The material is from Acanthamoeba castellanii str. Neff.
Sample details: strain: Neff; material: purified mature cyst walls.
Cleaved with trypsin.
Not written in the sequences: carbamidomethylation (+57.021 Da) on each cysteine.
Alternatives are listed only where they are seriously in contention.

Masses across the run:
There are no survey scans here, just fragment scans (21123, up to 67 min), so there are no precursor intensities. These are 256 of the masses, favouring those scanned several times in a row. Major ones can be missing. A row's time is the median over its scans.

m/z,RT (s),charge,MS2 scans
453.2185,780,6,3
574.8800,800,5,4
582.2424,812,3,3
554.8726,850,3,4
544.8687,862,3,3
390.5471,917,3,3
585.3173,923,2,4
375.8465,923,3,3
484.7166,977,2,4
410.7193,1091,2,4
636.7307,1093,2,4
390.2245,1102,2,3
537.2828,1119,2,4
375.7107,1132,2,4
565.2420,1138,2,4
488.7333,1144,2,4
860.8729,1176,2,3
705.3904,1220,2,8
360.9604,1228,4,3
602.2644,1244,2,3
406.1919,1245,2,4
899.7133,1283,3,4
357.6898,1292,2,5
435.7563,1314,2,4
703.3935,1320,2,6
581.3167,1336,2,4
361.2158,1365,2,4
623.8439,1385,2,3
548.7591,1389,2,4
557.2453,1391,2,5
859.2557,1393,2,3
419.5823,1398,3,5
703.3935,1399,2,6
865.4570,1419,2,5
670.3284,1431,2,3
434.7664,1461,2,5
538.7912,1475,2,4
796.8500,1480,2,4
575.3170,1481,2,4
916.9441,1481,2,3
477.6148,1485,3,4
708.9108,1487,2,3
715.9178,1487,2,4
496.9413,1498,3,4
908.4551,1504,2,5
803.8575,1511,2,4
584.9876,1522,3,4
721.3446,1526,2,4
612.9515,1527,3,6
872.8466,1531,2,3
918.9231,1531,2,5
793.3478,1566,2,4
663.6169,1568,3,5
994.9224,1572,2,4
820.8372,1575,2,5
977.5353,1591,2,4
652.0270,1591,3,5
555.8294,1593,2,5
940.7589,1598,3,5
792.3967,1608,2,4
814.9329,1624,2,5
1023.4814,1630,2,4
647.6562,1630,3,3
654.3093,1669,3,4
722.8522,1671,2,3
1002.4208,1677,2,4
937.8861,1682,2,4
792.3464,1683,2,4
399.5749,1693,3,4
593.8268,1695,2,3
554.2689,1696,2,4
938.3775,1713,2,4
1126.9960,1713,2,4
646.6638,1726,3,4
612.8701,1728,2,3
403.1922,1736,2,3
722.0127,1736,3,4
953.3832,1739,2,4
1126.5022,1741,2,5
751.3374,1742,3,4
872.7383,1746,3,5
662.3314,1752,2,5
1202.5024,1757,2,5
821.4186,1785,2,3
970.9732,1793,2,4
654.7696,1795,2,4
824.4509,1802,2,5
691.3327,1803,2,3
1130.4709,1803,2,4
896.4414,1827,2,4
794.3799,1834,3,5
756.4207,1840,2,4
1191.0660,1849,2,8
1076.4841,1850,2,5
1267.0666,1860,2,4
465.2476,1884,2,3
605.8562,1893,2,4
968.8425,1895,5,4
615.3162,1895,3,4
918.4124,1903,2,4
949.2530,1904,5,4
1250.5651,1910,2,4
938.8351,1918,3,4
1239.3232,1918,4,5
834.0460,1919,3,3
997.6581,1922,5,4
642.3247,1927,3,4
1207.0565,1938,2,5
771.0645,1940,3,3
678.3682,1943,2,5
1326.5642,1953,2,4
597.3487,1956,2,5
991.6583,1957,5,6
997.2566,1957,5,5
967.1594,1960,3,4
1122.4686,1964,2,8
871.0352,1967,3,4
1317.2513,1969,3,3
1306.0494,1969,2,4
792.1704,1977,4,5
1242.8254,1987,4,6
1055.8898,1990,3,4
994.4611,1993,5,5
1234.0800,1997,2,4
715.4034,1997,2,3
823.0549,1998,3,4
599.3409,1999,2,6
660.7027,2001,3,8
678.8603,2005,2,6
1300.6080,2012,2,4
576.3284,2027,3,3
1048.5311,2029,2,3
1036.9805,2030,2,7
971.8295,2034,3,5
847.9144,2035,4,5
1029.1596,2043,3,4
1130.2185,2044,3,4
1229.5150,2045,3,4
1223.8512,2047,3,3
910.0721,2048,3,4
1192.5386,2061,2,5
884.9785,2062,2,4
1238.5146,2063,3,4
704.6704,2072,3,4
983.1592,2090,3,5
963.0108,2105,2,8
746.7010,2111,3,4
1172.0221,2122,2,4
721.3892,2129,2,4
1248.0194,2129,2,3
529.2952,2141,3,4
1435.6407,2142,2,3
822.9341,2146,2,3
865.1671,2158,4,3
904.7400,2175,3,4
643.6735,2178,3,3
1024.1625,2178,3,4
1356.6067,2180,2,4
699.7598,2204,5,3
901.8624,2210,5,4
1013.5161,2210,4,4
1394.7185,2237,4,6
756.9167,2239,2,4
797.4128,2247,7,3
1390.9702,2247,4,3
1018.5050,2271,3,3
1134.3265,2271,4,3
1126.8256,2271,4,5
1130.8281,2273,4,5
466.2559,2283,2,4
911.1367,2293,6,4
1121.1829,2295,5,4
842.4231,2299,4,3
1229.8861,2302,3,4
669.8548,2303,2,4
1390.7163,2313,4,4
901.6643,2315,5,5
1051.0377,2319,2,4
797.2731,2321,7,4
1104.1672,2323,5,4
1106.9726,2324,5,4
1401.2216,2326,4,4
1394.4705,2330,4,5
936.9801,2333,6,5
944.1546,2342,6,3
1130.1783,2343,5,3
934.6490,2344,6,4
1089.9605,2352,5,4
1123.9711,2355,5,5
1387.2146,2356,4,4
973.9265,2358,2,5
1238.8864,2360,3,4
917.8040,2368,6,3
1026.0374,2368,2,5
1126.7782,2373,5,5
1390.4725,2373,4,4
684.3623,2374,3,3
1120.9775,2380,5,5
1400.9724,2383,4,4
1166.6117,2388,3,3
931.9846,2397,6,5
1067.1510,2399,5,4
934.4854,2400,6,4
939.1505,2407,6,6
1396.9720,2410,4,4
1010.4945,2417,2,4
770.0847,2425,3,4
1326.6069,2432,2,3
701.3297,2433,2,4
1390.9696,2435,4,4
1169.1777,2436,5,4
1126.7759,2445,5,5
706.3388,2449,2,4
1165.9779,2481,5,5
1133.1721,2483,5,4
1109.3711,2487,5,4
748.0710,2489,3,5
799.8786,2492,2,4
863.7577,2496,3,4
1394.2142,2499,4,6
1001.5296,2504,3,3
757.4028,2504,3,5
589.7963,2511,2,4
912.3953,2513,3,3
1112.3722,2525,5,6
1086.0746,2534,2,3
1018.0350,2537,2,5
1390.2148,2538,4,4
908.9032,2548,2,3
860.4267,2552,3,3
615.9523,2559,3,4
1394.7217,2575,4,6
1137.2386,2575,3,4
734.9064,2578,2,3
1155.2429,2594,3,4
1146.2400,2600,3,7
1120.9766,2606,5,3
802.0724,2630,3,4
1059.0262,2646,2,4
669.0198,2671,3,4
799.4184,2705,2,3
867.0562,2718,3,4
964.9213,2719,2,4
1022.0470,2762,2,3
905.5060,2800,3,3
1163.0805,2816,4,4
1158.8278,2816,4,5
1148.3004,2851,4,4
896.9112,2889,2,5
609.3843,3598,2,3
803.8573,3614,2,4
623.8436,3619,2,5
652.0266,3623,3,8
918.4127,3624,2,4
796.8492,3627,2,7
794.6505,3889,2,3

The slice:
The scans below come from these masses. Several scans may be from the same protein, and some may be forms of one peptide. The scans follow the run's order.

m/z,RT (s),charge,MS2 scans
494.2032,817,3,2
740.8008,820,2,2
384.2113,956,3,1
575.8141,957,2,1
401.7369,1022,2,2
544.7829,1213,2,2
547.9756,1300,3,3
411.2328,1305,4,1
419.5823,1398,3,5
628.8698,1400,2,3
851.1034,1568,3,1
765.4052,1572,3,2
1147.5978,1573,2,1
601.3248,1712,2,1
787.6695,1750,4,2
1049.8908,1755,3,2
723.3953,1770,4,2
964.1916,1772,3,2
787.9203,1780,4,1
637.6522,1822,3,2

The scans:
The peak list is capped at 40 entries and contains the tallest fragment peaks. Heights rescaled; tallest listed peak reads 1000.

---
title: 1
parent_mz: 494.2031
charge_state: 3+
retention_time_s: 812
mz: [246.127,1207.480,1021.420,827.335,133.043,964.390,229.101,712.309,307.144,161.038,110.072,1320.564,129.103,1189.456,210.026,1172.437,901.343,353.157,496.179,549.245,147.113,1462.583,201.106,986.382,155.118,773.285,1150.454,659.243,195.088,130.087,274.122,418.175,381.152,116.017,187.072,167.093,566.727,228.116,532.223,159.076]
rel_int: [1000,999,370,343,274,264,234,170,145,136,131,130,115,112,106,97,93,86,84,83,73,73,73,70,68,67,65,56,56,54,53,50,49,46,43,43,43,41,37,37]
Suggested sequence: CIGEGHDYNQCK, 99%
Source protein: CBS domain containing protein (ACA1_246090, L8GMN2)
Annotation: [(110.072, "imm(H)"), (129.103, "y1-H2O"), (130.087, "y1-NH3"), (133.043, "a1"), (147.113, "y1"), (159.076, "int. GE-CO"), (167.093, "int. GH-CO"), (187.072, "int. GE"), (195.088, "int. GH"), (246.127, "a2"), (274.122, "b2"), (307.144, "y2"), (381.152, "int. GEGH"), (418.175, "y3-NH3"), (532.223, "y4-NH3"), (549.245, "y4"), (566.727, "y9-H2O++"), (712.309, "y5"), (827.335, "y6"), (964.390, "y7"), (1021.420, "y8"), (1150.454, "y9"), (1207.480, "y10"), (1320.564, "y11")]

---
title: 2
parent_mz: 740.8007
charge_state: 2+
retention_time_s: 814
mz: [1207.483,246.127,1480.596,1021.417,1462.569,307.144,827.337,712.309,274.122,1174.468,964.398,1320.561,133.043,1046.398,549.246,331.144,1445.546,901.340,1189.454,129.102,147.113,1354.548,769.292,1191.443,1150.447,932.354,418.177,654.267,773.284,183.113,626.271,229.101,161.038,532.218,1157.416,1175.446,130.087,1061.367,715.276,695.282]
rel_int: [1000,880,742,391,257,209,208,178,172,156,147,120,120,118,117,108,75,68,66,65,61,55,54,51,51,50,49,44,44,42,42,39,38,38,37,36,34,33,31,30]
The same neutral mass as scan 1, in a different charge state and at about the same time. Shared peaks include scan 1's y2, y4, y5, y6, y7, y8, y10 and y11.
Suggested sequence: CIGEGHDYNQCK, 99%
Source protein: CBS domain containing protein (ACA1_246090, L8GMN2)
Annotation: [(129.102, "y1-H2O"), (130.087, "y1-NH3"), (133.043, "a1"), (147.113, "y1"), (246.127, "a2"), (274.122, "b2"), (307.144, "y2"), (331.144, "b3"), (418.177, "y3-NH3"), (532.218, "y4-NH3"), (549.246, "y4"), (626.271, "a6"), (654.267, "b6"), (695.282, "y5-NH3"), (712.309, "y5"), (769.292, "b7"), (827.337, "y6"), (932.354, "b8"), (964.398, "y7"), (1021.417, "y8"), (1046.398, "b9"), (1174.468, "b10"), (1207.483, "y10"), (1320.561, "y11"), (1480.596, "prec")]

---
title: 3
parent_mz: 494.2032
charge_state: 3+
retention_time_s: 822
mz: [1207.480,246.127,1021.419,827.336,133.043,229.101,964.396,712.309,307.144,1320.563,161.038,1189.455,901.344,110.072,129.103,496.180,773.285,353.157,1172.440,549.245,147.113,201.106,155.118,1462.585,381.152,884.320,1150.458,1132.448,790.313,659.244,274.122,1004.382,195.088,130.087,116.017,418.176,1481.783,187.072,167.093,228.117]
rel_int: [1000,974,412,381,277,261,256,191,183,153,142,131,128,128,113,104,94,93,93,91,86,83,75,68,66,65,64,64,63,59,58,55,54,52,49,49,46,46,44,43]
The same precursor as scan 1 and at about the same time. The peaks in common include scan 1's y4, y5, y6, y7, y8, y9, y10 and y11.
Suggested sequence: CIGEGHDYNQCK, 99%
Source protein: CBS domain containing protein (ACA1_246090, L8GMN2)
Annotation: [(110.072, "imm(H)"), (129.103, "y1-H2O"), (130.087, "y1-NH3"), (133.043, "a1"), (147.113, "y1"), (167.093, "int. GH-CO"), (187.072, "int. GE"), (195.088, "int. GH"), (246.127, "a2"), (274.122, "b2"), (307.144, "y2"), (381.152, "int. GEGH"), (418.176, "y3-NH3"), (549.245, "y4"), (712.309, "y5"), (827.336, "y6"), (964.396, "y7"), (1004.382, "y8-NH3"), (1021.419, "y8"), (1132.448, "y9-H2O"), (1150.458, "y9"), (1207.480, "y10"), (1320.563, "y11")]

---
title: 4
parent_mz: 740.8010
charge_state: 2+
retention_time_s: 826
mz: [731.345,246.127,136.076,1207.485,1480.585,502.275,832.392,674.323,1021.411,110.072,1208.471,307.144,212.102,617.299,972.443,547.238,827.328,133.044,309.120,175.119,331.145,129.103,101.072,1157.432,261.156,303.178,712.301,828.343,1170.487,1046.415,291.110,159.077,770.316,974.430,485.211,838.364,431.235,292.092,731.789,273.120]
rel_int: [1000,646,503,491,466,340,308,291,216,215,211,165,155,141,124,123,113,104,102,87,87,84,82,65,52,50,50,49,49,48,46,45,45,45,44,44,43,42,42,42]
Same neutral mass as scan 1, at another charge and at about the same time. Recurring here: scan 1's y2, y5, y6, y8 and y10.
Suggested sequence: CIGEGHDYNQCK, 99%
Source protein: CBS domain containing protein (ACA1_246090, L8GMN2)
Annotation: [(101.072, "imm(Q)"), (110.072, "imm(H)"), (129.103, "y1-H2O"), (133.044, "a1"), (136.076, "imm(Y)"), (246.127, "a2"), (307.144, "y2"), (331.145, "b3"), (712.301, "y5"), (731.789, "prec-H2O++"), (827.328, "y6"), (1021.411, "y8"), (1046.415, "b9"), (1157.432, "b10-NH3"), (1207.485, "y10")]

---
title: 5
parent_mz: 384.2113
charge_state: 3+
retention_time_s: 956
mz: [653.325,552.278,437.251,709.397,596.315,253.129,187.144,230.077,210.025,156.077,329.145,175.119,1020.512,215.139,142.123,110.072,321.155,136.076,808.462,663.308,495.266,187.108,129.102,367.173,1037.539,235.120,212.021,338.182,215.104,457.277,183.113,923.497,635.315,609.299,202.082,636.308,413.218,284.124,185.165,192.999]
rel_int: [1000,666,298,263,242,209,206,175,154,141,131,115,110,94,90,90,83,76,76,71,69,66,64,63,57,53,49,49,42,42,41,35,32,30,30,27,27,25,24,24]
Suggested sequence: LNDVITKNPH, 99%
Source protein: CBS domain containing protein (ACA1_246090, L8GMN2)
Annotation: [(110.072, "imm(H)"), (156.077, "y1"), (235.120, "y2-H2O"), (253.129, "y2"), (329.145, "int. NDV"), (367.173, "y3"), (457.277, "int. ITKN"), (495.266, "y4"), (596.315, "y5"), (709.397, "y6"), (808.462, "y7"), (923.497, "y8"), (1020.512, "y9-NH3"), (1037.539, "y9")]

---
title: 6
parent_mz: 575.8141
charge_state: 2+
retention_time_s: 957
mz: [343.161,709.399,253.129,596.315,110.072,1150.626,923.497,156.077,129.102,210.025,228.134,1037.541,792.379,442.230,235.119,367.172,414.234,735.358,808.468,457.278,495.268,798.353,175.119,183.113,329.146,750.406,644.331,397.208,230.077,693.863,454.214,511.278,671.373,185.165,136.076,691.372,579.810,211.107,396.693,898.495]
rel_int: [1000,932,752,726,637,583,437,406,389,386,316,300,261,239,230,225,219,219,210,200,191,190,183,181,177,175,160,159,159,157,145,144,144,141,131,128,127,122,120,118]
The same neutral mass as scan 5, in a different charge state and at about the same time. Recurring here: scan 5's y2, y3, y4, y5, y6, y7, y8 and y9.
Suggested sequence: LNDVITKNPH, 99%
Source protein: CBS domain containing protein (ACA1_246090, L8GMN2)
Annotation: [(110.072, "imm(H)"), (156.077, "y1"), (211.107, "b2-NH3"), (228.134, "b2"), (230.077, "int. ND"), (235.119, "y2-H2O"), (253.129, "y2"), (329.146, "int. NDV"), (343.161, "b3"), (367.172, "y3"), (414.234, "a4"), (442.230, "b4"), (457.278, "int. ITKN"), (495.268, "y4"), (596.315, "y5"), (709.399, "y6"), (808.468, "y7"), (898.495, "b8"), (923.497, "y8"), (1037.541, "y9"), (1150.626, "prec")]

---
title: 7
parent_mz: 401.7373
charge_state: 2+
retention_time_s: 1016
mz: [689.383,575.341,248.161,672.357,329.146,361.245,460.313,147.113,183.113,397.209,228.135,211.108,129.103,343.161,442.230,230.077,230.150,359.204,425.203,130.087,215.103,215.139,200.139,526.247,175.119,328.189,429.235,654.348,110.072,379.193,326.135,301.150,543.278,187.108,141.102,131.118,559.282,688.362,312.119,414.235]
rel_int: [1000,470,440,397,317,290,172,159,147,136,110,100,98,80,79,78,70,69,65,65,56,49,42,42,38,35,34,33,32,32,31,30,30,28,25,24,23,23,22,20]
Relative to scan 5, the neutral mass is about 348.15 Da lighter. Shifted by that mass: that scan's y4 to 147.113 (y1 here), y5 to 248.161 (y2 here), y6 to 361.245 (y3 here), y7 to 460.313 (y4 here), y8 to 575.341 (y5 here).
Suggested sequence: LNDVITK, 99%
Source protein: CBS domain containing protein (ACA1_246090, L8GMN2)
Annotation: [(129.103, "y1-H2O"), (130.087, "y1-NH3"), (147.113, "y1"), (187.108, "int. DV-CO"), (200.139, "a2"), (211.108, "b2-NH3"), (215.103, "int. DV"), (215.139, "int. IT"), (228.135, "b2"), (230.077, "int. ND"), (230.150, "y2-H2O"), (248.161, "y2"), (326.135, "b3-NH3"), (328.189, "int. DVI"), (329.146, "int. NDV"), (343.161, "b3"), (361.245, "y3"), (414.235, "a4"), (425.203, "b4-NH3"), (429.235, "int. DVIT"), (442.230, "b4"), (460.313, "y4"), (575.341, "y5"), (672.357, "y6-NH3"), (689.383, "y6")]

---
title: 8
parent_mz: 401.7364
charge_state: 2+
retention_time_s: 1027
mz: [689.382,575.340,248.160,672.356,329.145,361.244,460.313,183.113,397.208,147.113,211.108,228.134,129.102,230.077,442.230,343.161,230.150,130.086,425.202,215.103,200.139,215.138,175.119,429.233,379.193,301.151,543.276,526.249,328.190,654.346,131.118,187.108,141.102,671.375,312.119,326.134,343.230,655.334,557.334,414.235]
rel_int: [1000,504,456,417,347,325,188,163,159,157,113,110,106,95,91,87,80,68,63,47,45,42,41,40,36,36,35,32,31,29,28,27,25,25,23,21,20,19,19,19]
Same precursor as scan 7 and at about the same time. Recurring here: scan 7's b3, b4, y1, y2, y3, y4, y5 and y6.
Suggested sequence: LNDVITK, 99%
Source protein: CBS domain containing protein (ACA1_246090, L8GMN2)
Annotation: [(129.102, "y1-H2O"), (130.086, "y1-NH3"), (147.113, "y1"), (187.108, "int. DV-CO"), (200.139, "a2"), (211.108, "b2-NH3"), (215.103, "int. DV"), (215.138, "int. IT"), (228.134, "b2"), (230.077, "int. ND"), (230.150, "y2-H2O"), (248.160, "y2"), (326.134, "b3-NH3"), (329.145, "int. NDV"), (343.161, "b3"), (343.230, "y3-H2O"), (361.244, "y3"), (414.235, "a4"), (425.202, "b4-NH3"), (429.233, "int. DVIT"), (442.230, "b4"), (460.313, "y4"), (557.334, "y5-H2O"), (575.340, "y5"), (671.375, "y6-H2O"), (672.356, "y6-NH3"), (689.382, "y6")]

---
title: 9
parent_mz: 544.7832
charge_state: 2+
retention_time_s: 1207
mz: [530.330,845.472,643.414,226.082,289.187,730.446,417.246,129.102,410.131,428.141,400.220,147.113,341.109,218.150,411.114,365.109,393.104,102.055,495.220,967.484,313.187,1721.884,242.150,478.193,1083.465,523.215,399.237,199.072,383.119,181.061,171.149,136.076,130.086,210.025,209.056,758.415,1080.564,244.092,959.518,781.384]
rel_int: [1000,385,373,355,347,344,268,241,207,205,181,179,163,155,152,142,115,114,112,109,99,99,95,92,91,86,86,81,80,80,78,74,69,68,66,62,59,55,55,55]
Suggested sequence: ENDSILQAAK, 99%
Source protein: CBS domain containing protein (ACA1_246090, L8GMN2)
Annotation: [(102.055, "a1"), (129.102, "y1-H2O"), (130.086, "y1-NH3"), (147.113, "y1"), (218.150, "y2"), (226.082, "b2-H2O"), (242.150, "int. LQ"), (244.092, "b2"), (289.187, "y3"), (313.187, "int. LQA"), (341.109, "b3-H2O"), (399.237, "y4-H2O"), (400.220, "y4-NH3"), (417.246, "y4"), (428.141, "b4-H2O"), (530.330, "y5"), (643.414, "y6"), (730.446, "y7"), (845.472, "y8"), (959.518, "y9")]

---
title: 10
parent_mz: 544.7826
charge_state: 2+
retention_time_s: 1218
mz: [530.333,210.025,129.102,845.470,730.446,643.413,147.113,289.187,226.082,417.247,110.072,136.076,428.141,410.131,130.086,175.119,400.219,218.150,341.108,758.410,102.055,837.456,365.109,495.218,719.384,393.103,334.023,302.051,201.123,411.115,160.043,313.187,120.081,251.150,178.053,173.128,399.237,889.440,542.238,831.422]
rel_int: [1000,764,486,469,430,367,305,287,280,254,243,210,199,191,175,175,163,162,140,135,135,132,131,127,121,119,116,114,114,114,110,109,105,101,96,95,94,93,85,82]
The same precursor as scan 9 and at about the same time. Shared peaks include scan 9's y1, y2, y3, y4, y5, y6, y7 and y8.
Suggested sequence: ENDSILQAAK, 99%
Source protein: CBS domain containing protein (ACA1_246090, L8GMN2)
Annotation: [(102.055, "a1"), (129.102, "y1-H2O"), (130.086, "y1-NH3"), (147.113, "y1"), (201.123, "y2-NH3"), (218.150, "y2"), (226.082, "b2-H2O"), (289.187, "y3"), (313.187, "int. LQA"), (341.108, "b3-H2O"), (399.237, "y4-H2O"), (400.219, "y4-NH3"), (417.247, "y4"), (428.141, "b4-H2O"), (530.333, "y5"), (643.413, "y6"), (730.446, "y7"), (845.470, "y8")]

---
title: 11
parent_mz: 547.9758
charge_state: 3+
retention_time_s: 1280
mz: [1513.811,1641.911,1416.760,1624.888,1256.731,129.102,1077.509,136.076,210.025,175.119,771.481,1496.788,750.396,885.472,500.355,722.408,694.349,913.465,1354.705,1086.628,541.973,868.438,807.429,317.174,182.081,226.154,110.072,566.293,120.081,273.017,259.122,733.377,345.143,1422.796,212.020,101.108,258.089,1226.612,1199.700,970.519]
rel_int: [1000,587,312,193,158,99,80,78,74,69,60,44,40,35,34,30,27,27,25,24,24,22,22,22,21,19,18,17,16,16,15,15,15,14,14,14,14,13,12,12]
Suggested sequence: KPCGIVTDRDIVLR, 99%
Source protein: CBS domain containing protein (ACA1_246090, L8GMN2)
Annotation: [(101.108, "a1"), (175.119, "y1"), (226.154, "b2"), (258.089, "int. PC"), (500.355, "y4"), (541.973, "prec-H2O+++"), (771.481, "y6"), (1086.628, "y9"), (1199.700, "y10"), (1256.731, "y11"), (1354.705, "b12"), (1416.760, "y12"), (1496.788, "y13-NH3"), (1513.811, "y13"), (1641.911, "prec")]

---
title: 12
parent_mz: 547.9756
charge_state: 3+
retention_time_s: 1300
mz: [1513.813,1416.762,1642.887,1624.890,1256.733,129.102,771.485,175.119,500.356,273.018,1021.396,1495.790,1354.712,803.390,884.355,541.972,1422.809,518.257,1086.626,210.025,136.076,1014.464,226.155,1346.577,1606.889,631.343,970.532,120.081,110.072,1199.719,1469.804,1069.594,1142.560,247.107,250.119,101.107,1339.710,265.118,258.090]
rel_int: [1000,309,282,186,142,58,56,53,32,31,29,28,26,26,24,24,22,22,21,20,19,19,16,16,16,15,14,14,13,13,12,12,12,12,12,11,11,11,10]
The same precursor as scan 11 and at about the same time. Recurring here: that scan's y1, y4, y6, y9, y10, y11, y12 and y13.
Suggested sequence: KPCGIVTDRDIVLR, 99%
Source protein: CBS domain containing protein (ACA1_246090, L8GMN2)
Annotation: [(101.107, "a1"), (175.119, "y1"), (226.155, "b2"), (258.090, "int. PC"), (500.356, "y4"), (541.972, "prec-H2O+++"), (771.485, "y6"), (970.532, "y8-NH3"), (1069.594, "y9-NH3"), (1086.626, "y9"), (1142.560, "b10"), (1199.719, "y10"), (1256.733, "y11"), (1354.712, "b12"), (1416.762, "y12"), (1513.813, "y13")]

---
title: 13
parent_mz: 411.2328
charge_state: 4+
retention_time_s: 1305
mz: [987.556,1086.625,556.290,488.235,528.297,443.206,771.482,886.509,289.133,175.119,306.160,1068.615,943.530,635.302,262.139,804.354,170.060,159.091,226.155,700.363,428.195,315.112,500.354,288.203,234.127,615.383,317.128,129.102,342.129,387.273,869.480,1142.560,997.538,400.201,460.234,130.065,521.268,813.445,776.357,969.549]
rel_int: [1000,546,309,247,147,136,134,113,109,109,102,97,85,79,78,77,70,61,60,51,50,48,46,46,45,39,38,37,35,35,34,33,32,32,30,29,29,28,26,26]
The same neutral mass as scan 12, at another charge and at about the same time. Shared peaks include that scan's b2, b10, y1, y4, y6 and y9.
Suggested sequence: KPCGIVTDRDIVLR, 99%
Source protein: CBS domain containing protein (ACA1_246090, L8GMN2)
Annotation: [(175.119, "y1"), (226.155, "b2"), (288.203, "y2"), (315.112, "int. PCG"), (387.273, "y3"), (428.195, "int. PCGI"), (443.206, "b4"), (500.354, "y4"), (528.297, "a5"), (556.290, "b5"), (615.383, "y5"), (771.482, "y6"), (869.480, "y7-NH3"), (886.509, "y7"), (969.549, "y8-H2O"), (987.556, "y8"), (1068.615, "y9-H2O"), (1086.625, "y9"), (1142.560, "b10")]

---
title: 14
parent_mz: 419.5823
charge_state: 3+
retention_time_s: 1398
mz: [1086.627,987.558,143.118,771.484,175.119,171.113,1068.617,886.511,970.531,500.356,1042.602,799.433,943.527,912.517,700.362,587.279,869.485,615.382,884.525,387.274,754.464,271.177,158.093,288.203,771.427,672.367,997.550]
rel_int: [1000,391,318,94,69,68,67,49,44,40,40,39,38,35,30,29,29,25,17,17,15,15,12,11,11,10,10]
Against scan 13, this peptide measures about 385.18 Da lighter. Recurring here: scan 13's y2, y3, y4, y5, y6, y7, y8 and y9. Moved by the same mass: that scan's b5 to 171.113 (b2 here).
Suggested sequence: GIVTDRDIVLR, 99%
Source protein: CBS domain containing protein (ACA1_246090, L8GMN2)
Annotation: [(143.118, "a2"), (158.093, "y1-NH3"), (171.113, "b2"), (175.119, "y1"), (271.177, "y2-NH3"), (288.203, "y2"), (387.274, "y3"), (500.356, "y4"), (615.382, "y5"), (754.464, "y6-NH3"), (771.484, "y6"), (869.485, "y7-NH3"), (886.511, "y7"), (970.531, "y8-NH3"), (987.558, "y8"), (1068.617, "y9-H2O"), (1086.627, "y9")]

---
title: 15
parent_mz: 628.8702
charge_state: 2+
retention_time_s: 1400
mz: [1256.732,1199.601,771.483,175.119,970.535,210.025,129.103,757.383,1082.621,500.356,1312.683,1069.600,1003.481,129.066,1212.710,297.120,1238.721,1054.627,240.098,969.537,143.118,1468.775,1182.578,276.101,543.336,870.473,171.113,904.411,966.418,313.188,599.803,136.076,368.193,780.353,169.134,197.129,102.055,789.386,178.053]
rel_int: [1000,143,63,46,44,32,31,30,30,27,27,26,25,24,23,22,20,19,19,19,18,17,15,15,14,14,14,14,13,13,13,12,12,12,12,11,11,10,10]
Same neutral mass as scan 14, at another charge and at about the same time. Shared peaks include scan 14's b2, y1, y4 and y6.
Suggested sequence: GIVTDRDIVLR, 99%
Source protein: CBS domain containing protein (ACA1_246090, L8GMN2)
Annotation: [(143.118, "a2"), (171.113, "b2"), (175.119, "y1"), (500.356, "y4"), (757.383, "b7"), (771.483, "y6"), (870.473, "b8"), (969.537, "b9"), (970.535, "y8-NH3"), (1054.627, "a10"), (1069.600, "y9-NH3"), (1082.621, "b10"), (1256.732, "prec")]

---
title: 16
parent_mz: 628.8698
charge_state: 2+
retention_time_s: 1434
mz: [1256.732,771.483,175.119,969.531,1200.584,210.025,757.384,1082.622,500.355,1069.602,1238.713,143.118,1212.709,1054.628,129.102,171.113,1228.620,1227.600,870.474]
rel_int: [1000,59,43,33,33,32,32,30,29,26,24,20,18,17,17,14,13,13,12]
The same neutral mass as scan 14, in a different charge state. Recurring here: scan 14's b2, y1, y4 and y6.
Suggested sequence: GIVTDRDIVLR, 99%
Source protein: CBS domain containing protein (ACA1_246090, L8GMN2)
Annotation: [(143.118, "a2"), (171.113, "b2"), (175.119, "y1"), (500.355, "y4"), (757.384, "b7"), (771.483, "y6"), (870.474, "b8"), (969.531, "b9"), (1054.628, "a10"), (1069.602, "y9-NH3"), (1082.622, "b10"), (1256.732, "prec")]

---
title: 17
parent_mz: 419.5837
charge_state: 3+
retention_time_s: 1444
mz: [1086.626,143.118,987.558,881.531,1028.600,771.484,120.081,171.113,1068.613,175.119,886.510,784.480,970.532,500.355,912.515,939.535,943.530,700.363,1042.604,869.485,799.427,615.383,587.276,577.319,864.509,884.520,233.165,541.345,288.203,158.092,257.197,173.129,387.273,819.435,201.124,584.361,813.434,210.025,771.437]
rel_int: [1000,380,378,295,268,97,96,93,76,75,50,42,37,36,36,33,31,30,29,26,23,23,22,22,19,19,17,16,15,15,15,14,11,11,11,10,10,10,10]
Same neutral mass as scan 15, at another charge. Recurring here: that scan's b2, y1, y4 and y6.
Suggested sequence: GIVTDRDIVLR, 99%
Source protein: CBS domain containing protein (ACA1_246090, L8GMN2)
Annotation: [(143.118, "a2"), (158.092, "y1-NH3"), (171.113, "b2"), (173.129, "int. VT-CO"), (175.119, "y1"), (201.124, "int. VT"), (288.203, "y2"), (387.273, "y3"), (500.355, "y4"), (615.383, "y5"), (771.484, "y6"), (869.485, "y7-NH3"), (886.510, "y7"), (970.532, "y8-NH3"), (987.558, "y8"), (1068.613, "y9-H2O"), (1086.626, "y9")]

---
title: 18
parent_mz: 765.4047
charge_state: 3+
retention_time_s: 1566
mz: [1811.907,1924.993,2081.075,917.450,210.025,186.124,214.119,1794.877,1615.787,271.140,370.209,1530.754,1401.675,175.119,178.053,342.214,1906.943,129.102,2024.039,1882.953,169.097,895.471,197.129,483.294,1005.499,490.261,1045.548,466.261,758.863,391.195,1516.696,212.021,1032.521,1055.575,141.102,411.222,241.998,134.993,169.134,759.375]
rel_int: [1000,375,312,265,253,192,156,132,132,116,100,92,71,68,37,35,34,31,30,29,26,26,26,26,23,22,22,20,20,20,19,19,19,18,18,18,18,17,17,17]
Suggested sequence: NVGVLPVVDNNQKPCGIVTDR, 99%
Source protein: CBS domain containing protein (ACA1_246090, L8GMN2)
Annotation: [(169.134, "int. PV-CO"), (175.119, "y1"), (186.124, "a2"), (197.129, "int. PV"), (214.119, "b2"), (271.140, "b3"), (342.214, "a4"), (370.209, "b4"), (391.195, "y3"), (411.222, "int. PVVD"), (466.261, "b5-NH3"), (483.294, "b5"), (490.261, "y4"), (758.863, "y13++"), (917.450, "y8"), (1045.548, "y9"), (1615.787, "y14"), (1794.877, "y16-NH3"), (1811.907, "y16"), (1924.993, "y17"), (2081.075, "y19")]

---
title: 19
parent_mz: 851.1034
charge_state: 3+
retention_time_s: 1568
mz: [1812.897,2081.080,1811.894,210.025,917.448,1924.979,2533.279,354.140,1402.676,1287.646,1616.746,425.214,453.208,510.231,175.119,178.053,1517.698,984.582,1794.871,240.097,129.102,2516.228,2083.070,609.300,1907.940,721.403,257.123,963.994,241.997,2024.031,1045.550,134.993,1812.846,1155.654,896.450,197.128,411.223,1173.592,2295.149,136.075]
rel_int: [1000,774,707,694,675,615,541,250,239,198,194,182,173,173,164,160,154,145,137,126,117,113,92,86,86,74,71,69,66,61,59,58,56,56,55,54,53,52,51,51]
Relative to scan 18, the neutral mass is about 257.10 Da heavier. Shared peaks include scan 18's y1, y8, y9, y16, y17 and y19.
Suggested sequence: EQNVGVLPVVDNNQKPCGIVTDR, 90%
Source protein: CBS domain containing protein (ACA1_246090, L8GMN2)
Annotation: [(175.119, "y1"), (197.128, "int. PV"), (240.097, "b2-H2O"), (354.140, "b3-H2O"), (411.223, "int. PVVD"), (453.208, "b4-H2O"), (510.231, "b5-H2O"), (609.300, "b6-H2O"), (917.448, "y8"), (1045.550, "y9"), (1173.592, "y10"), (1287.646, "y11"), (1794.871, "y16-NH3"), (1811.894, "y16"), (1812.897, "y16 iso1"), (1907.940, "y17-NH3"), (1924.979, "y17"), (2024.031, "y18"), (2081.080, "y19")]

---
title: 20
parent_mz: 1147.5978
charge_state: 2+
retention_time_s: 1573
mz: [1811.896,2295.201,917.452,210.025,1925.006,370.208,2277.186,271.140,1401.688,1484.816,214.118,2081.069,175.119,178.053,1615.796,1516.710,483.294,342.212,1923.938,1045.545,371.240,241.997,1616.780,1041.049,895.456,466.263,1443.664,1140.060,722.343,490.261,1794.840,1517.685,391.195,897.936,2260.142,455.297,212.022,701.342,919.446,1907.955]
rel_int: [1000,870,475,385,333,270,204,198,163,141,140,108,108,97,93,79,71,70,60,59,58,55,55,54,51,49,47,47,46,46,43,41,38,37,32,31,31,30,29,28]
Same neutral mass as scan 18, at another charge and at about the same time. Recurring here: that scan's y3, y4, y8, y9, y14, y16, y17 and y19.
Suggested sequence: NVGVLPVVDNNQKPCGIVTDR, 99%
Source protein: CBS domain containing protein (ACA1_246090, L8GMN2)
Annotation: [(175.119, "y1"), (214.118, "b2"), (271.140, "b3"), (342.212, "a4"), (370.208, "b4"), (391.195, "y3"), (455.297, "a5"), (466.263, "b5-NH3"), (483.294, "b5"), (490.261, "y4"), (701.342, "y12++"), (897.936, "y16-NH3++"), (917.452, "y8"), (1041.049, "y19++"), (1045.545, "y9"), (1401.688, "y12"), (1516.710, "y13"), (1615.796, "y14"), (1811.896, "y16"), (1907.955, "y17-NH3"), (1925.006, "y17"), (2081.069, "y19")]

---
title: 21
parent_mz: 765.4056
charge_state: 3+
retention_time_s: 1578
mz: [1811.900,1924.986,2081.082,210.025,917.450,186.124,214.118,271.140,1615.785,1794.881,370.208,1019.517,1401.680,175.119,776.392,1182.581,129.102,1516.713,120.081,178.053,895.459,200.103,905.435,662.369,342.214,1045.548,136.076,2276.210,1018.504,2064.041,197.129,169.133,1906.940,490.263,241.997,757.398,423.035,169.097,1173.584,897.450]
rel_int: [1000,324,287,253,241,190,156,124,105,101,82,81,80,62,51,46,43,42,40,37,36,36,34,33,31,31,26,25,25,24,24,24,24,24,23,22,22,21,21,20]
The same precursor as scan 18 and at about the same time. The peaks in common include that scan's y1, y4, y8, y9, y14, y16, y17 and y19.
Suggested sequence: NVGVLPVVDNNQKPCGIVTDR, 99%
Source protein: CBS domain containing protein (ACA1_246090, L8GMN2)
Annotation: [(169.133, "int. PV-CO"), (175.119, "y1"), (186.124, "a2"), (197.129, "int. PV"), (214.118, "b2"), (271.140, "b3"), (342.214, "a4"), (370.208, "b4"), (490.263, "y4"), (897.450, "y16-H2O++"), (917.450, "y8"), (1045.548, "y9"), (1401.680, "y12"), (1516.713, "y13"), (1615.785, "y14"), (1794.881, "y16-NH3"), (1811.900, "y16"), (1924.986, "y17"), (2064.041, "y19-NH3"), (2081.082, "y19")]

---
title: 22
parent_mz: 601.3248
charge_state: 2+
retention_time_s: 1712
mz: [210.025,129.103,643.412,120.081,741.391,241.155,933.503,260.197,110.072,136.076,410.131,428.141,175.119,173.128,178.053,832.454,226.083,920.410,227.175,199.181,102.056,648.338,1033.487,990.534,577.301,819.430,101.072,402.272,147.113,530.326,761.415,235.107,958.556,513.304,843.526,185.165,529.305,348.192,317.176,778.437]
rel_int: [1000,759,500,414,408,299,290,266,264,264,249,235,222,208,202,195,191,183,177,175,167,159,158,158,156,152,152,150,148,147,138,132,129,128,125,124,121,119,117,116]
Compared with scan 9, the neutral mass is about 113.08 Da heavier. Moved by the same mass: scan 9's y1 to 260.197 (y2 here), y3 to 402.272 (y4 here), y4 to 530.326 (y5 here), y5 to 643.412 (y6 here), y7 to 843.526 (y8 here).
Suggested sequence: ENDSILQAAKL, 99%
Source protein: CBS domain containing protein (ACA1_246090, L8GMN2)
Annotation: [(101.072, "imm(Q)"), (102.056, "a1"), (226.083, "b2-H2O"), (260.197, "y2"), (402.272, "y4"), (428.141, "b4-H2O"), (513.304, "y5-NH3"), (530.326, "y5"), (643.412, "y6"), (843.526, "y8"), (958.556, "y9")]

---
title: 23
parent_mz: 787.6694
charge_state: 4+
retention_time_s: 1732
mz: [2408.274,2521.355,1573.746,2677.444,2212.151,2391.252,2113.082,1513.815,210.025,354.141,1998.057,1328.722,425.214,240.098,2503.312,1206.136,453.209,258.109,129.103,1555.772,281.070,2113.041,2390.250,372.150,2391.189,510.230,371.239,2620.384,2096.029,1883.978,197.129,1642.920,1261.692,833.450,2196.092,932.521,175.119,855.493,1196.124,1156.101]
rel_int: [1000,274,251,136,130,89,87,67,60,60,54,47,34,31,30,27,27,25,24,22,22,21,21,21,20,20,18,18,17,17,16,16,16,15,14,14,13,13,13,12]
Against scan 19, the neutral mass is about 596.36 Da heavier. The peaks in common include scan 19's y1. Moved by the same mass: scan 19's y8 to 1513.815 (y13 here), y16 to 2408.274 (y21 here), y17 to 2521.355 (y22 here), y19 to 2677.444 (y24 here).
Suggested sequence: EQNVGVLPVVDNNQKPCGIVTDRDIVLR, 90%
Source protein: CBS domain containing protein (ACA1_246090, L8GMN2)
Annotation: [(175.119, "y1"), (197.129, "int. PV"), (240.098, "b2-H2O"), (258.109, "b2"), (354.141, "b3-H2O"), (372.150, "b3"), (453.209, "b4-H2O"), (510.230, "b5-H2O"), (1196.124, "y21-NH3++"), (1513.815, "y13"), (1998.057, "y17"), (2113.082, "y18"), (2212.151, "y19"), (2390.250, "y21-H2O"), (2391.252, "y21-NH3"), (2408.274, "y21"), (2521.355, "y22"), (2677.444, "y24")]

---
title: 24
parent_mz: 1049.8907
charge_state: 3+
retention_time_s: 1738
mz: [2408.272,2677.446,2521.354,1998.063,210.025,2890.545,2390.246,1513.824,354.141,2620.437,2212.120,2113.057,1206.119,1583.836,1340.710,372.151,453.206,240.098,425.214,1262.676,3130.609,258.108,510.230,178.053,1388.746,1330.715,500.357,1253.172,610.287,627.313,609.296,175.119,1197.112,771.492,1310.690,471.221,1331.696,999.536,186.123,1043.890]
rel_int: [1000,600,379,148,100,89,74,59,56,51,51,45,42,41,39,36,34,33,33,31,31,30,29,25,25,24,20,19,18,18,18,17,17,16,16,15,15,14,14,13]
Same neutral mass as scan 23, in a different charge state and at about the same time. Recurring here: scan 23's y1, y13, y17, y18, y19, y21, y22 and y24.
Suggested sequence: EQNVGVLPVVDNNQKPCGIVTDRDIVLR, 90%
Source protein: CBS domain containing protein (ACA1_246090, L8GMN2)
Annotation: [(175.119, "y1"), (240.098, "b2-H2O"), (258.108, "b2"), (354.141, "b3-H2O"), (372.151, "b3"), (453.206, "b4-H2O"), (471.221, "b4"), (500.357, "y4"), (510.230, "b5-H2O"), (609.296, "b6-H2O"), (610.287, "b6-NH3"), (627.313, "b6"), (771.492, "y6"), (999.536, "y17++"), (1043.890, "prec-H2O+++"), (1310.690, "y23++"), (1330.715, "y24-NH3++"), (1388.746, "y25++"), (1513.824, "y13"), (1998.063, "y17"), (2113.057, "y18"), (2212.120, "y19"), (2390.246, "y21-H2O"), (2408.272, "y21"), (2521.354, "y22"), (2620.437, "y23"), (2677.446, "y24"), (2890.545, "y26")]

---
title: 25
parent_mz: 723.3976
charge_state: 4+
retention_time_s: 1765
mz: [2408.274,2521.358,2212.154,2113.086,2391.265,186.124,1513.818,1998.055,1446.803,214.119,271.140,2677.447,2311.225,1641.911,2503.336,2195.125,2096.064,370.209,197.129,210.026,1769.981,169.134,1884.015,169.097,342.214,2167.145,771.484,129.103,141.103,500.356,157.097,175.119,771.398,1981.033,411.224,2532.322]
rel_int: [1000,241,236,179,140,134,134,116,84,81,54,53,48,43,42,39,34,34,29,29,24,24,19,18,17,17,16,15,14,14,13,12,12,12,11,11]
Relative to scan 23, this peptide measures about 257.09 Da lighter. The peaks in common include that scan's y1, y13, y17, y18, y19, y21, y22 and y24.
Suggested sequence: NVGVLPVVDNNQKPCGIVTDRDIVLR, 99%
Source protein: CBS domain containing protein (ACA1_246090, L8GMN2)
Annotation: [(129.103, "int. VG-CO"), (157.097, "int. VG"), (169.134, "int. PV-CO"), (175.119, "y1"), (186.124, "a2"), (197.129, "int. PV"), (214.119, "b2"), (271.140, "b3"), (342.214, "a4"), (370.209, "b4"), (411.224, "int. PVVD"), (500.356, "y4"), (771.484, "y6"), (1513.818, "y13"), (1641.911, "y14"), (1769.981, "y15"), (1884.015, "y16"), (1981.033, "y17-NH3"), (1998.055, "y17"), (2096.064, "y18-NH3"), (2113.086, "y18"), (2195.125, "y19-NH3"), (2212.154, "y19"), (2311.225, "y20"), (2391.265, "y21-NH3"), (2408.274, "y21"), (2503.336, "y22-H2O"), (2521.358, "y22"), (2677.447, "y24")]

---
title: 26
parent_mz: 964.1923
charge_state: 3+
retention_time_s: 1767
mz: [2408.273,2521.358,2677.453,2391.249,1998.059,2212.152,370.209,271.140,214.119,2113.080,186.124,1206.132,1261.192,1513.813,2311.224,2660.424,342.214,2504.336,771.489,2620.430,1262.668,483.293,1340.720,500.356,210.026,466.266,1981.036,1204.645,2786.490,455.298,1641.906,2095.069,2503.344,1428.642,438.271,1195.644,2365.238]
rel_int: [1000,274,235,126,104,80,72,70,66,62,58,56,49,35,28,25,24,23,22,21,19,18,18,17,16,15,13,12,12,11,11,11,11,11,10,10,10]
The same neutral mass as scan 25, at another charge and at about the same time. The peaks in common include scan 25's y14, y17, y18, y19, y20, y21, y22 and y24.
Suggested sequence: NVGVLPVVDNNQKPCGIVTDRDIVLR, 99%
Source protein: CBS domain containing protein (ACA1_246090, L8GMN2)
Annotation: [(186.124, "a2"), (214.119, "b2"), (271.140, "b3"), (342.214, "a4"), (370.209, "b4"), (455.298, "a5"), (466.266, "b5-NH3"), (483.293, "b5"), (500.356, "y4"), (771.489, "y6"), (1195.644, "y21-H2O++"), (1204.645, "y21++"), (1261.192, "y22++"), (1513.813, "y13"), (1641.906, "y14"), (1981.036, "y17-NH3"), (1998.059, "y17"), (2095.069, "y18-H2O"), (2113.080, "y18"), (2212.152, "y19"), (2311.224, "y20"), (2408.273, "y21"), (2503.344, "y22-H2O"), (2504.336, "y22-H2O iso1"), (2521.358, "y22"), (2620.430, "y23"), (2660.424, "y24-NH3"), (2677.453, "y24")]

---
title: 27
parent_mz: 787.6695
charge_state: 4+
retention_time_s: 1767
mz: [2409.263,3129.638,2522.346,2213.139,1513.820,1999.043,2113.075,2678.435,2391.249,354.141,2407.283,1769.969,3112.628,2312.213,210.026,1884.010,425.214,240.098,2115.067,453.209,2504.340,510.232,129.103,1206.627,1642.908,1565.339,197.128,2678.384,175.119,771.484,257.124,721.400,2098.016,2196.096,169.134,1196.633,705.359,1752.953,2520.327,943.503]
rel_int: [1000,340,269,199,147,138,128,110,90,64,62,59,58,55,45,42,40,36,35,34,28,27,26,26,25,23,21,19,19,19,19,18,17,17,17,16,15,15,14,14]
The same precursor as scan 23. The peaks in common include scan 23's y1, y13 and y18.
Suggested sequence: EQNVGVLPVVDNNQKPCGIVTDRDIVLR, 60%
Source protein: CBS domain containing protein (ACA1_246090, L8GMN2), if the peptide is right
Annotation: [(175.119, "y1"), (240.098, "b2-H2O"), (354.141, "b3-H2O"), (453.209, "b4-H2O"), (510.232, "b5-H2O"), (771.484, "y6"), (1513.820, "y13"), (1752.953, "y15-NH3"), (1769.969, "y15"), (1884.010, "y16"), (2113.075, "y18"), (2391.249, "y21-NH3"), (2504.340, "y22-NH3")]

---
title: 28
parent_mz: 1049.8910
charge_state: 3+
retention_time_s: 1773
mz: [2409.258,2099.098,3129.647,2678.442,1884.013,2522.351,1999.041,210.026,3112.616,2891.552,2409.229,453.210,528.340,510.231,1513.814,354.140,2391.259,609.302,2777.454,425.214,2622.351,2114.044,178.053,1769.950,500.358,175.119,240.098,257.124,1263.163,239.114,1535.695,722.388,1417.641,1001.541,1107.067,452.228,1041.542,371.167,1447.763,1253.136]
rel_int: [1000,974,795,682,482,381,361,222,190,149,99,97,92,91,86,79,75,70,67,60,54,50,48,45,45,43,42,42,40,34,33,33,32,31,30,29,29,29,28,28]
Same precursor as scan 24. The peaks in common include that scan's y1, y4 and y13.
Suggested sequence: EQNVGVLPVVDNNQKPCGIVTDRDIVLR, 60%
Source protein: CBS domain containing protein (ACA1_246090, L8GMN2), if the peptide is right
Annotation: [(175.119, "y1"), (240.098, "b2-H2O"), (354.140, "b3-H2O"), (453.210, "b4-H2O"), (500.358, "y4"), (510.231, "b5-H2O"), (609.302, "b6-H2O"), (722.388, "b7-H2O"), (1513.814, "y13"), (1884.013, "y16"), (2391.259, "y21-NH3")]

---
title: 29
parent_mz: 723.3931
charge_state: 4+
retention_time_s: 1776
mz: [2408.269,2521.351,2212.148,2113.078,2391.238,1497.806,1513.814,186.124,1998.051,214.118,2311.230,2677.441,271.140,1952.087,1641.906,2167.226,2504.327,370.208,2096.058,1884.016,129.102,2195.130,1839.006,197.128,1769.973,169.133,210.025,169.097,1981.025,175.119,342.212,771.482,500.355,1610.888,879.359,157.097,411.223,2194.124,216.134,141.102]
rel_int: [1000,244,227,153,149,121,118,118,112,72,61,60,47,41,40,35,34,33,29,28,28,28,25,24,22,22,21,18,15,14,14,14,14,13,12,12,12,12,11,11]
Same neutral mass as scan 26, at another charge and at about the same time. Shared peaks include that scan's y14, y17, y18, y19, y20, y21, y22 and y24.
Suggested sequence: NVGVLPVVDNNQKPCGIVTDRDIVLR, 99%
Source protein: CBS domain containing protein (ACA1_246090, L8GMN2)
Annotation: [(129.102, "int. VG-CO"), (157.097, "int. VG"), (169.133, "int. PV-CO"), (175.119, "y1"), (186.124, "a2"), (197.128, "int. PV"), (214.118, "b2"), (271.140, "b3"), (342.212, "a4"), (370.208, "b4"), (411.223, "int. PVVD"), (500.355, "y4"), (771.482, "y6"), (1513.814, "y13"), (1641.906, "y14"), (1769.973, "y15"), (1884.016, "y16"), (1981.025, "y17-NH3"), (1998.051, "y17"), (2096.058, "y18-NH3"), (2113.078, "y18"), (2194.124, "y19-H2O"), (2195.130, "y19-NH3"), (2212.148, "y19"), (2311.230, "y20"), (2408.269, "y21"), (2521.351, "y22"), (2677.441, "y24")]

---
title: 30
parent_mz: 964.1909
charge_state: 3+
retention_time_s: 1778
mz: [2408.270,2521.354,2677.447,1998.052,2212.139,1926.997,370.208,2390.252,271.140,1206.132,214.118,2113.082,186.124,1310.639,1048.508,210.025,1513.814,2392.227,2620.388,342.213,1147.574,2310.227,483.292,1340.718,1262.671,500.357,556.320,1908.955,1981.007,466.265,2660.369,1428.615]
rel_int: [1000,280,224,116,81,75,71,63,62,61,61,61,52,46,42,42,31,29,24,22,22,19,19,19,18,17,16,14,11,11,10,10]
The same precursor as scan 26 and at about the same time. Shared peaks include that scan's y4, y13, y17, y18, y19, y21, y22 and y24.
Suggested sequence: NVGVLPVVDNNQKPCGIVTDRDIVLR, 90%
Source protein: CBS domain containing protein (ACA1_246090, L8GMN2)
Annotation: [(186.124, "a2"), (214.118, "b2"), (271.140, "b3"), (342.213, "a4"), (370.208, "b4"), (466.265, "b5-NH3"), (483.292, "b5"), (500.357, "y4"), (1513.814, "y13"), (1998.052, "y17"), (2113.082, "y18"), (2212.139, "y19"), (2390.252, "y21-H2O"), (2408.270, "y21"), (2521.354, "y22"), (2677.447, "y24")]

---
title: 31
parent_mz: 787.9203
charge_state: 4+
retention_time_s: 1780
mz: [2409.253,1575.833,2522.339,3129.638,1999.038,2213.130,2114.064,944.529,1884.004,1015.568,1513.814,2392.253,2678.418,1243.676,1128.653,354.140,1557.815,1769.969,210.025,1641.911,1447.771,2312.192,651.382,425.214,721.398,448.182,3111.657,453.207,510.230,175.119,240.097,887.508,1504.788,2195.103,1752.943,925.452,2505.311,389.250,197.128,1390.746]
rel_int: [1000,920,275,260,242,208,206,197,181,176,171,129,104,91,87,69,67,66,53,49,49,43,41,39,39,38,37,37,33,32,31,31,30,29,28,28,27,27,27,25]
Suggested sequence: EQNVGVLPVVDNN[Deamidated]QKPCGIVTDRDIVLR, 45%; EQNVGVLPVVDN[Deamidated]NQKPCGIVTDRDIVLR, 40%
The fragments leave the site open.
Source protein: CBS domain containing protein (ACA1_246090, L8GMN2)
Annotation for the first candidate: [(175.119, "y1"), (197.128, "int. PV"), (240.097, "b2-H2O"), (354.140, "b3-H2O"), (453.207, "b4-H2O"), (510.230, "b5-H2O"), (1513.814, "y13"), (1641.911, "y14"), (1752.943, "y15-NH3"), (1769.969, "y15"), (1999.038, "y17"), (2114.064, "y18"), (2195.103, "y19-H2O"), (2213.130, "y19"), (2312.192, "y20"), (2409.253, "y21"), (2505.311, "y22-NH3"), (2522.339, "y22"), (2678.418, "y24")]

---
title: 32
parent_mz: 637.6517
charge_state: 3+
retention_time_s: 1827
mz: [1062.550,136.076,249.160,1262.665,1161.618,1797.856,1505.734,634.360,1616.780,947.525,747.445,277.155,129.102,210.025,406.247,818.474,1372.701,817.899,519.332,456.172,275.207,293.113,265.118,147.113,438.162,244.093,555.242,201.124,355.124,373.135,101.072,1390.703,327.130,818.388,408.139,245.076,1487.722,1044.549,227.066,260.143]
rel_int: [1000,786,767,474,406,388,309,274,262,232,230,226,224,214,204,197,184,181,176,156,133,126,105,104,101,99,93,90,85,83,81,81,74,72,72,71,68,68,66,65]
Suggested sequence: IYEDQTVDEALDIMKK, 99%
Source protein: CBS domain containing protein (ACA1_246090, L8GMN2)
Annotation: [(101.072, "imm(Q)"), (129.102, "y1-H2O"), (136.076, "imm(Y)"), (147.113, "y1"), (201.124, "int. TV"), (227.066, "int. ED-H2O"), (244.093, "int. DQ"), (245.076, "int. ED"), (249.160, "a2"), (260.143, "int. MK"), (265.118, "int. YE-CO"), (275.207, "y2"), (277.155, "b2"), (293.113, "int. YE"), (355.124, "int. EDQ-H2O"), (373.135, "int. EDQ"), (406.247, "y3"), (408.139, "int. YED"), (519.332, "y4"), (634.360, "y5"), (747.445, "y6"), (817.899, "y14++"), (818.474, "y7"), (947.525, "y8"), (1044.549, "y9-H2O"), (1062.550, "y9"), (1161.618, "y10"), (1262.665, "y11"), (1372.701, "y12-H2O"), (1616.780, "y14-H2O"), (1797.856, "y15")]

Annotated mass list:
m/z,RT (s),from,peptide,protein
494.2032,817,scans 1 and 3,CIGEGHDYNQCK,CBS domain containing protein (L8GMN2)
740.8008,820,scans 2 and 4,CIGEGHDYNQCK,CBS domain containing protein (L8GMN2)
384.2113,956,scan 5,LNDVITKNPH,CBS domain containing protein (L8GMN2)
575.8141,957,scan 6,LNDVITKNPH,CBS domain containing protein (L8GMN2)
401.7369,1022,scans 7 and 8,LNDVITK,CBS domain containing protein (L8GMN2)
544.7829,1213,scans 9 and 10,ENDSILQAAK,CBS domain containing protein (L8GMN2)
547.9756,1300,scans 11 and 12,KPCGIVTDRDIVLR,CBS domain containing protein (L8GMN2)
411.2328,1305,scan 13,KPCGIVTDRDIVLR,CBS domain containing protein (L8GMN2)
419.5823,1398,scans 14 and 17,GIVTDRDIVLR,CBS domain containing protein (L8GMN2)
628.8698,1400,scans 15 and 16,GIVTDRDIVLR,CBS domain containing protein (L8GMN2)
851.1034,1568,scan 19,EQNVGVLPVVDNNQKPCGIVTDR,CBS domain containing protein (L8GMN2)
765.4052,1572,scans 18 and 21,NVGVLPVVDNNQKPCGIVTDR,CBS domain containing protein (L8GMN2)
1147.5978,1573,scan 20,NVGVLPVVDNNQKPCGIVTDR,CBS domain containing protein (L8GMN2)
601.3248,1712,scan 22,ENDSILQAAKL,CBS domain containing protein (L8GMN2)
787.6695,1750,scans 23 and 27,EQNVGVLPVVDNNQKPCGIVTDRDIVLR,CBS domain containing protein (L8GMN2)
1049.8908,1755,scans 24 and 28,EQNVGVLPVVDNNQKPCGIVTDRDIVLR,CBS domain containing protein (L8GMN2)
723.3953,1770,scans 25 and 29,NVGVLPVVDNNQKPCGIVTDRDIVLR,CBS domain containing protein (L8GMN2)
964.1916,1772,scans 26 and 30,NVGVLPVVDNNQKPCGIVTDRDIVLR,CBS domain containing protein (L8GMN2)
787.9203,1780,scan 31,EQNVGVLPVVDNN[Deamidated]QKPCGIVTDRDIVLR (site uncertain),CBS domain containing protein (L8GMN2)
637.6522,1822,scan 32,IYEDQTVDEALDIMKK,CBS domain containing protein (L8GMN2)

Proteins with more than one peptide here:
- Scans 1, 2, 3, 4, 5, 6, 7, 8, 9, 10, 11, 12, 13, 14, 15, 16, 17, 18, 19, 20, 21, 22, 23, 24, 25, 26, 29, 30, 31 and 32: 12 peptides of CBS domain containing protein (ACA1_246090, L8GMN2). These scans cover residues 7-16, 20-30, 33-72 and 84-99 of its 149 residues. Scans 27 and 28 may belong here too.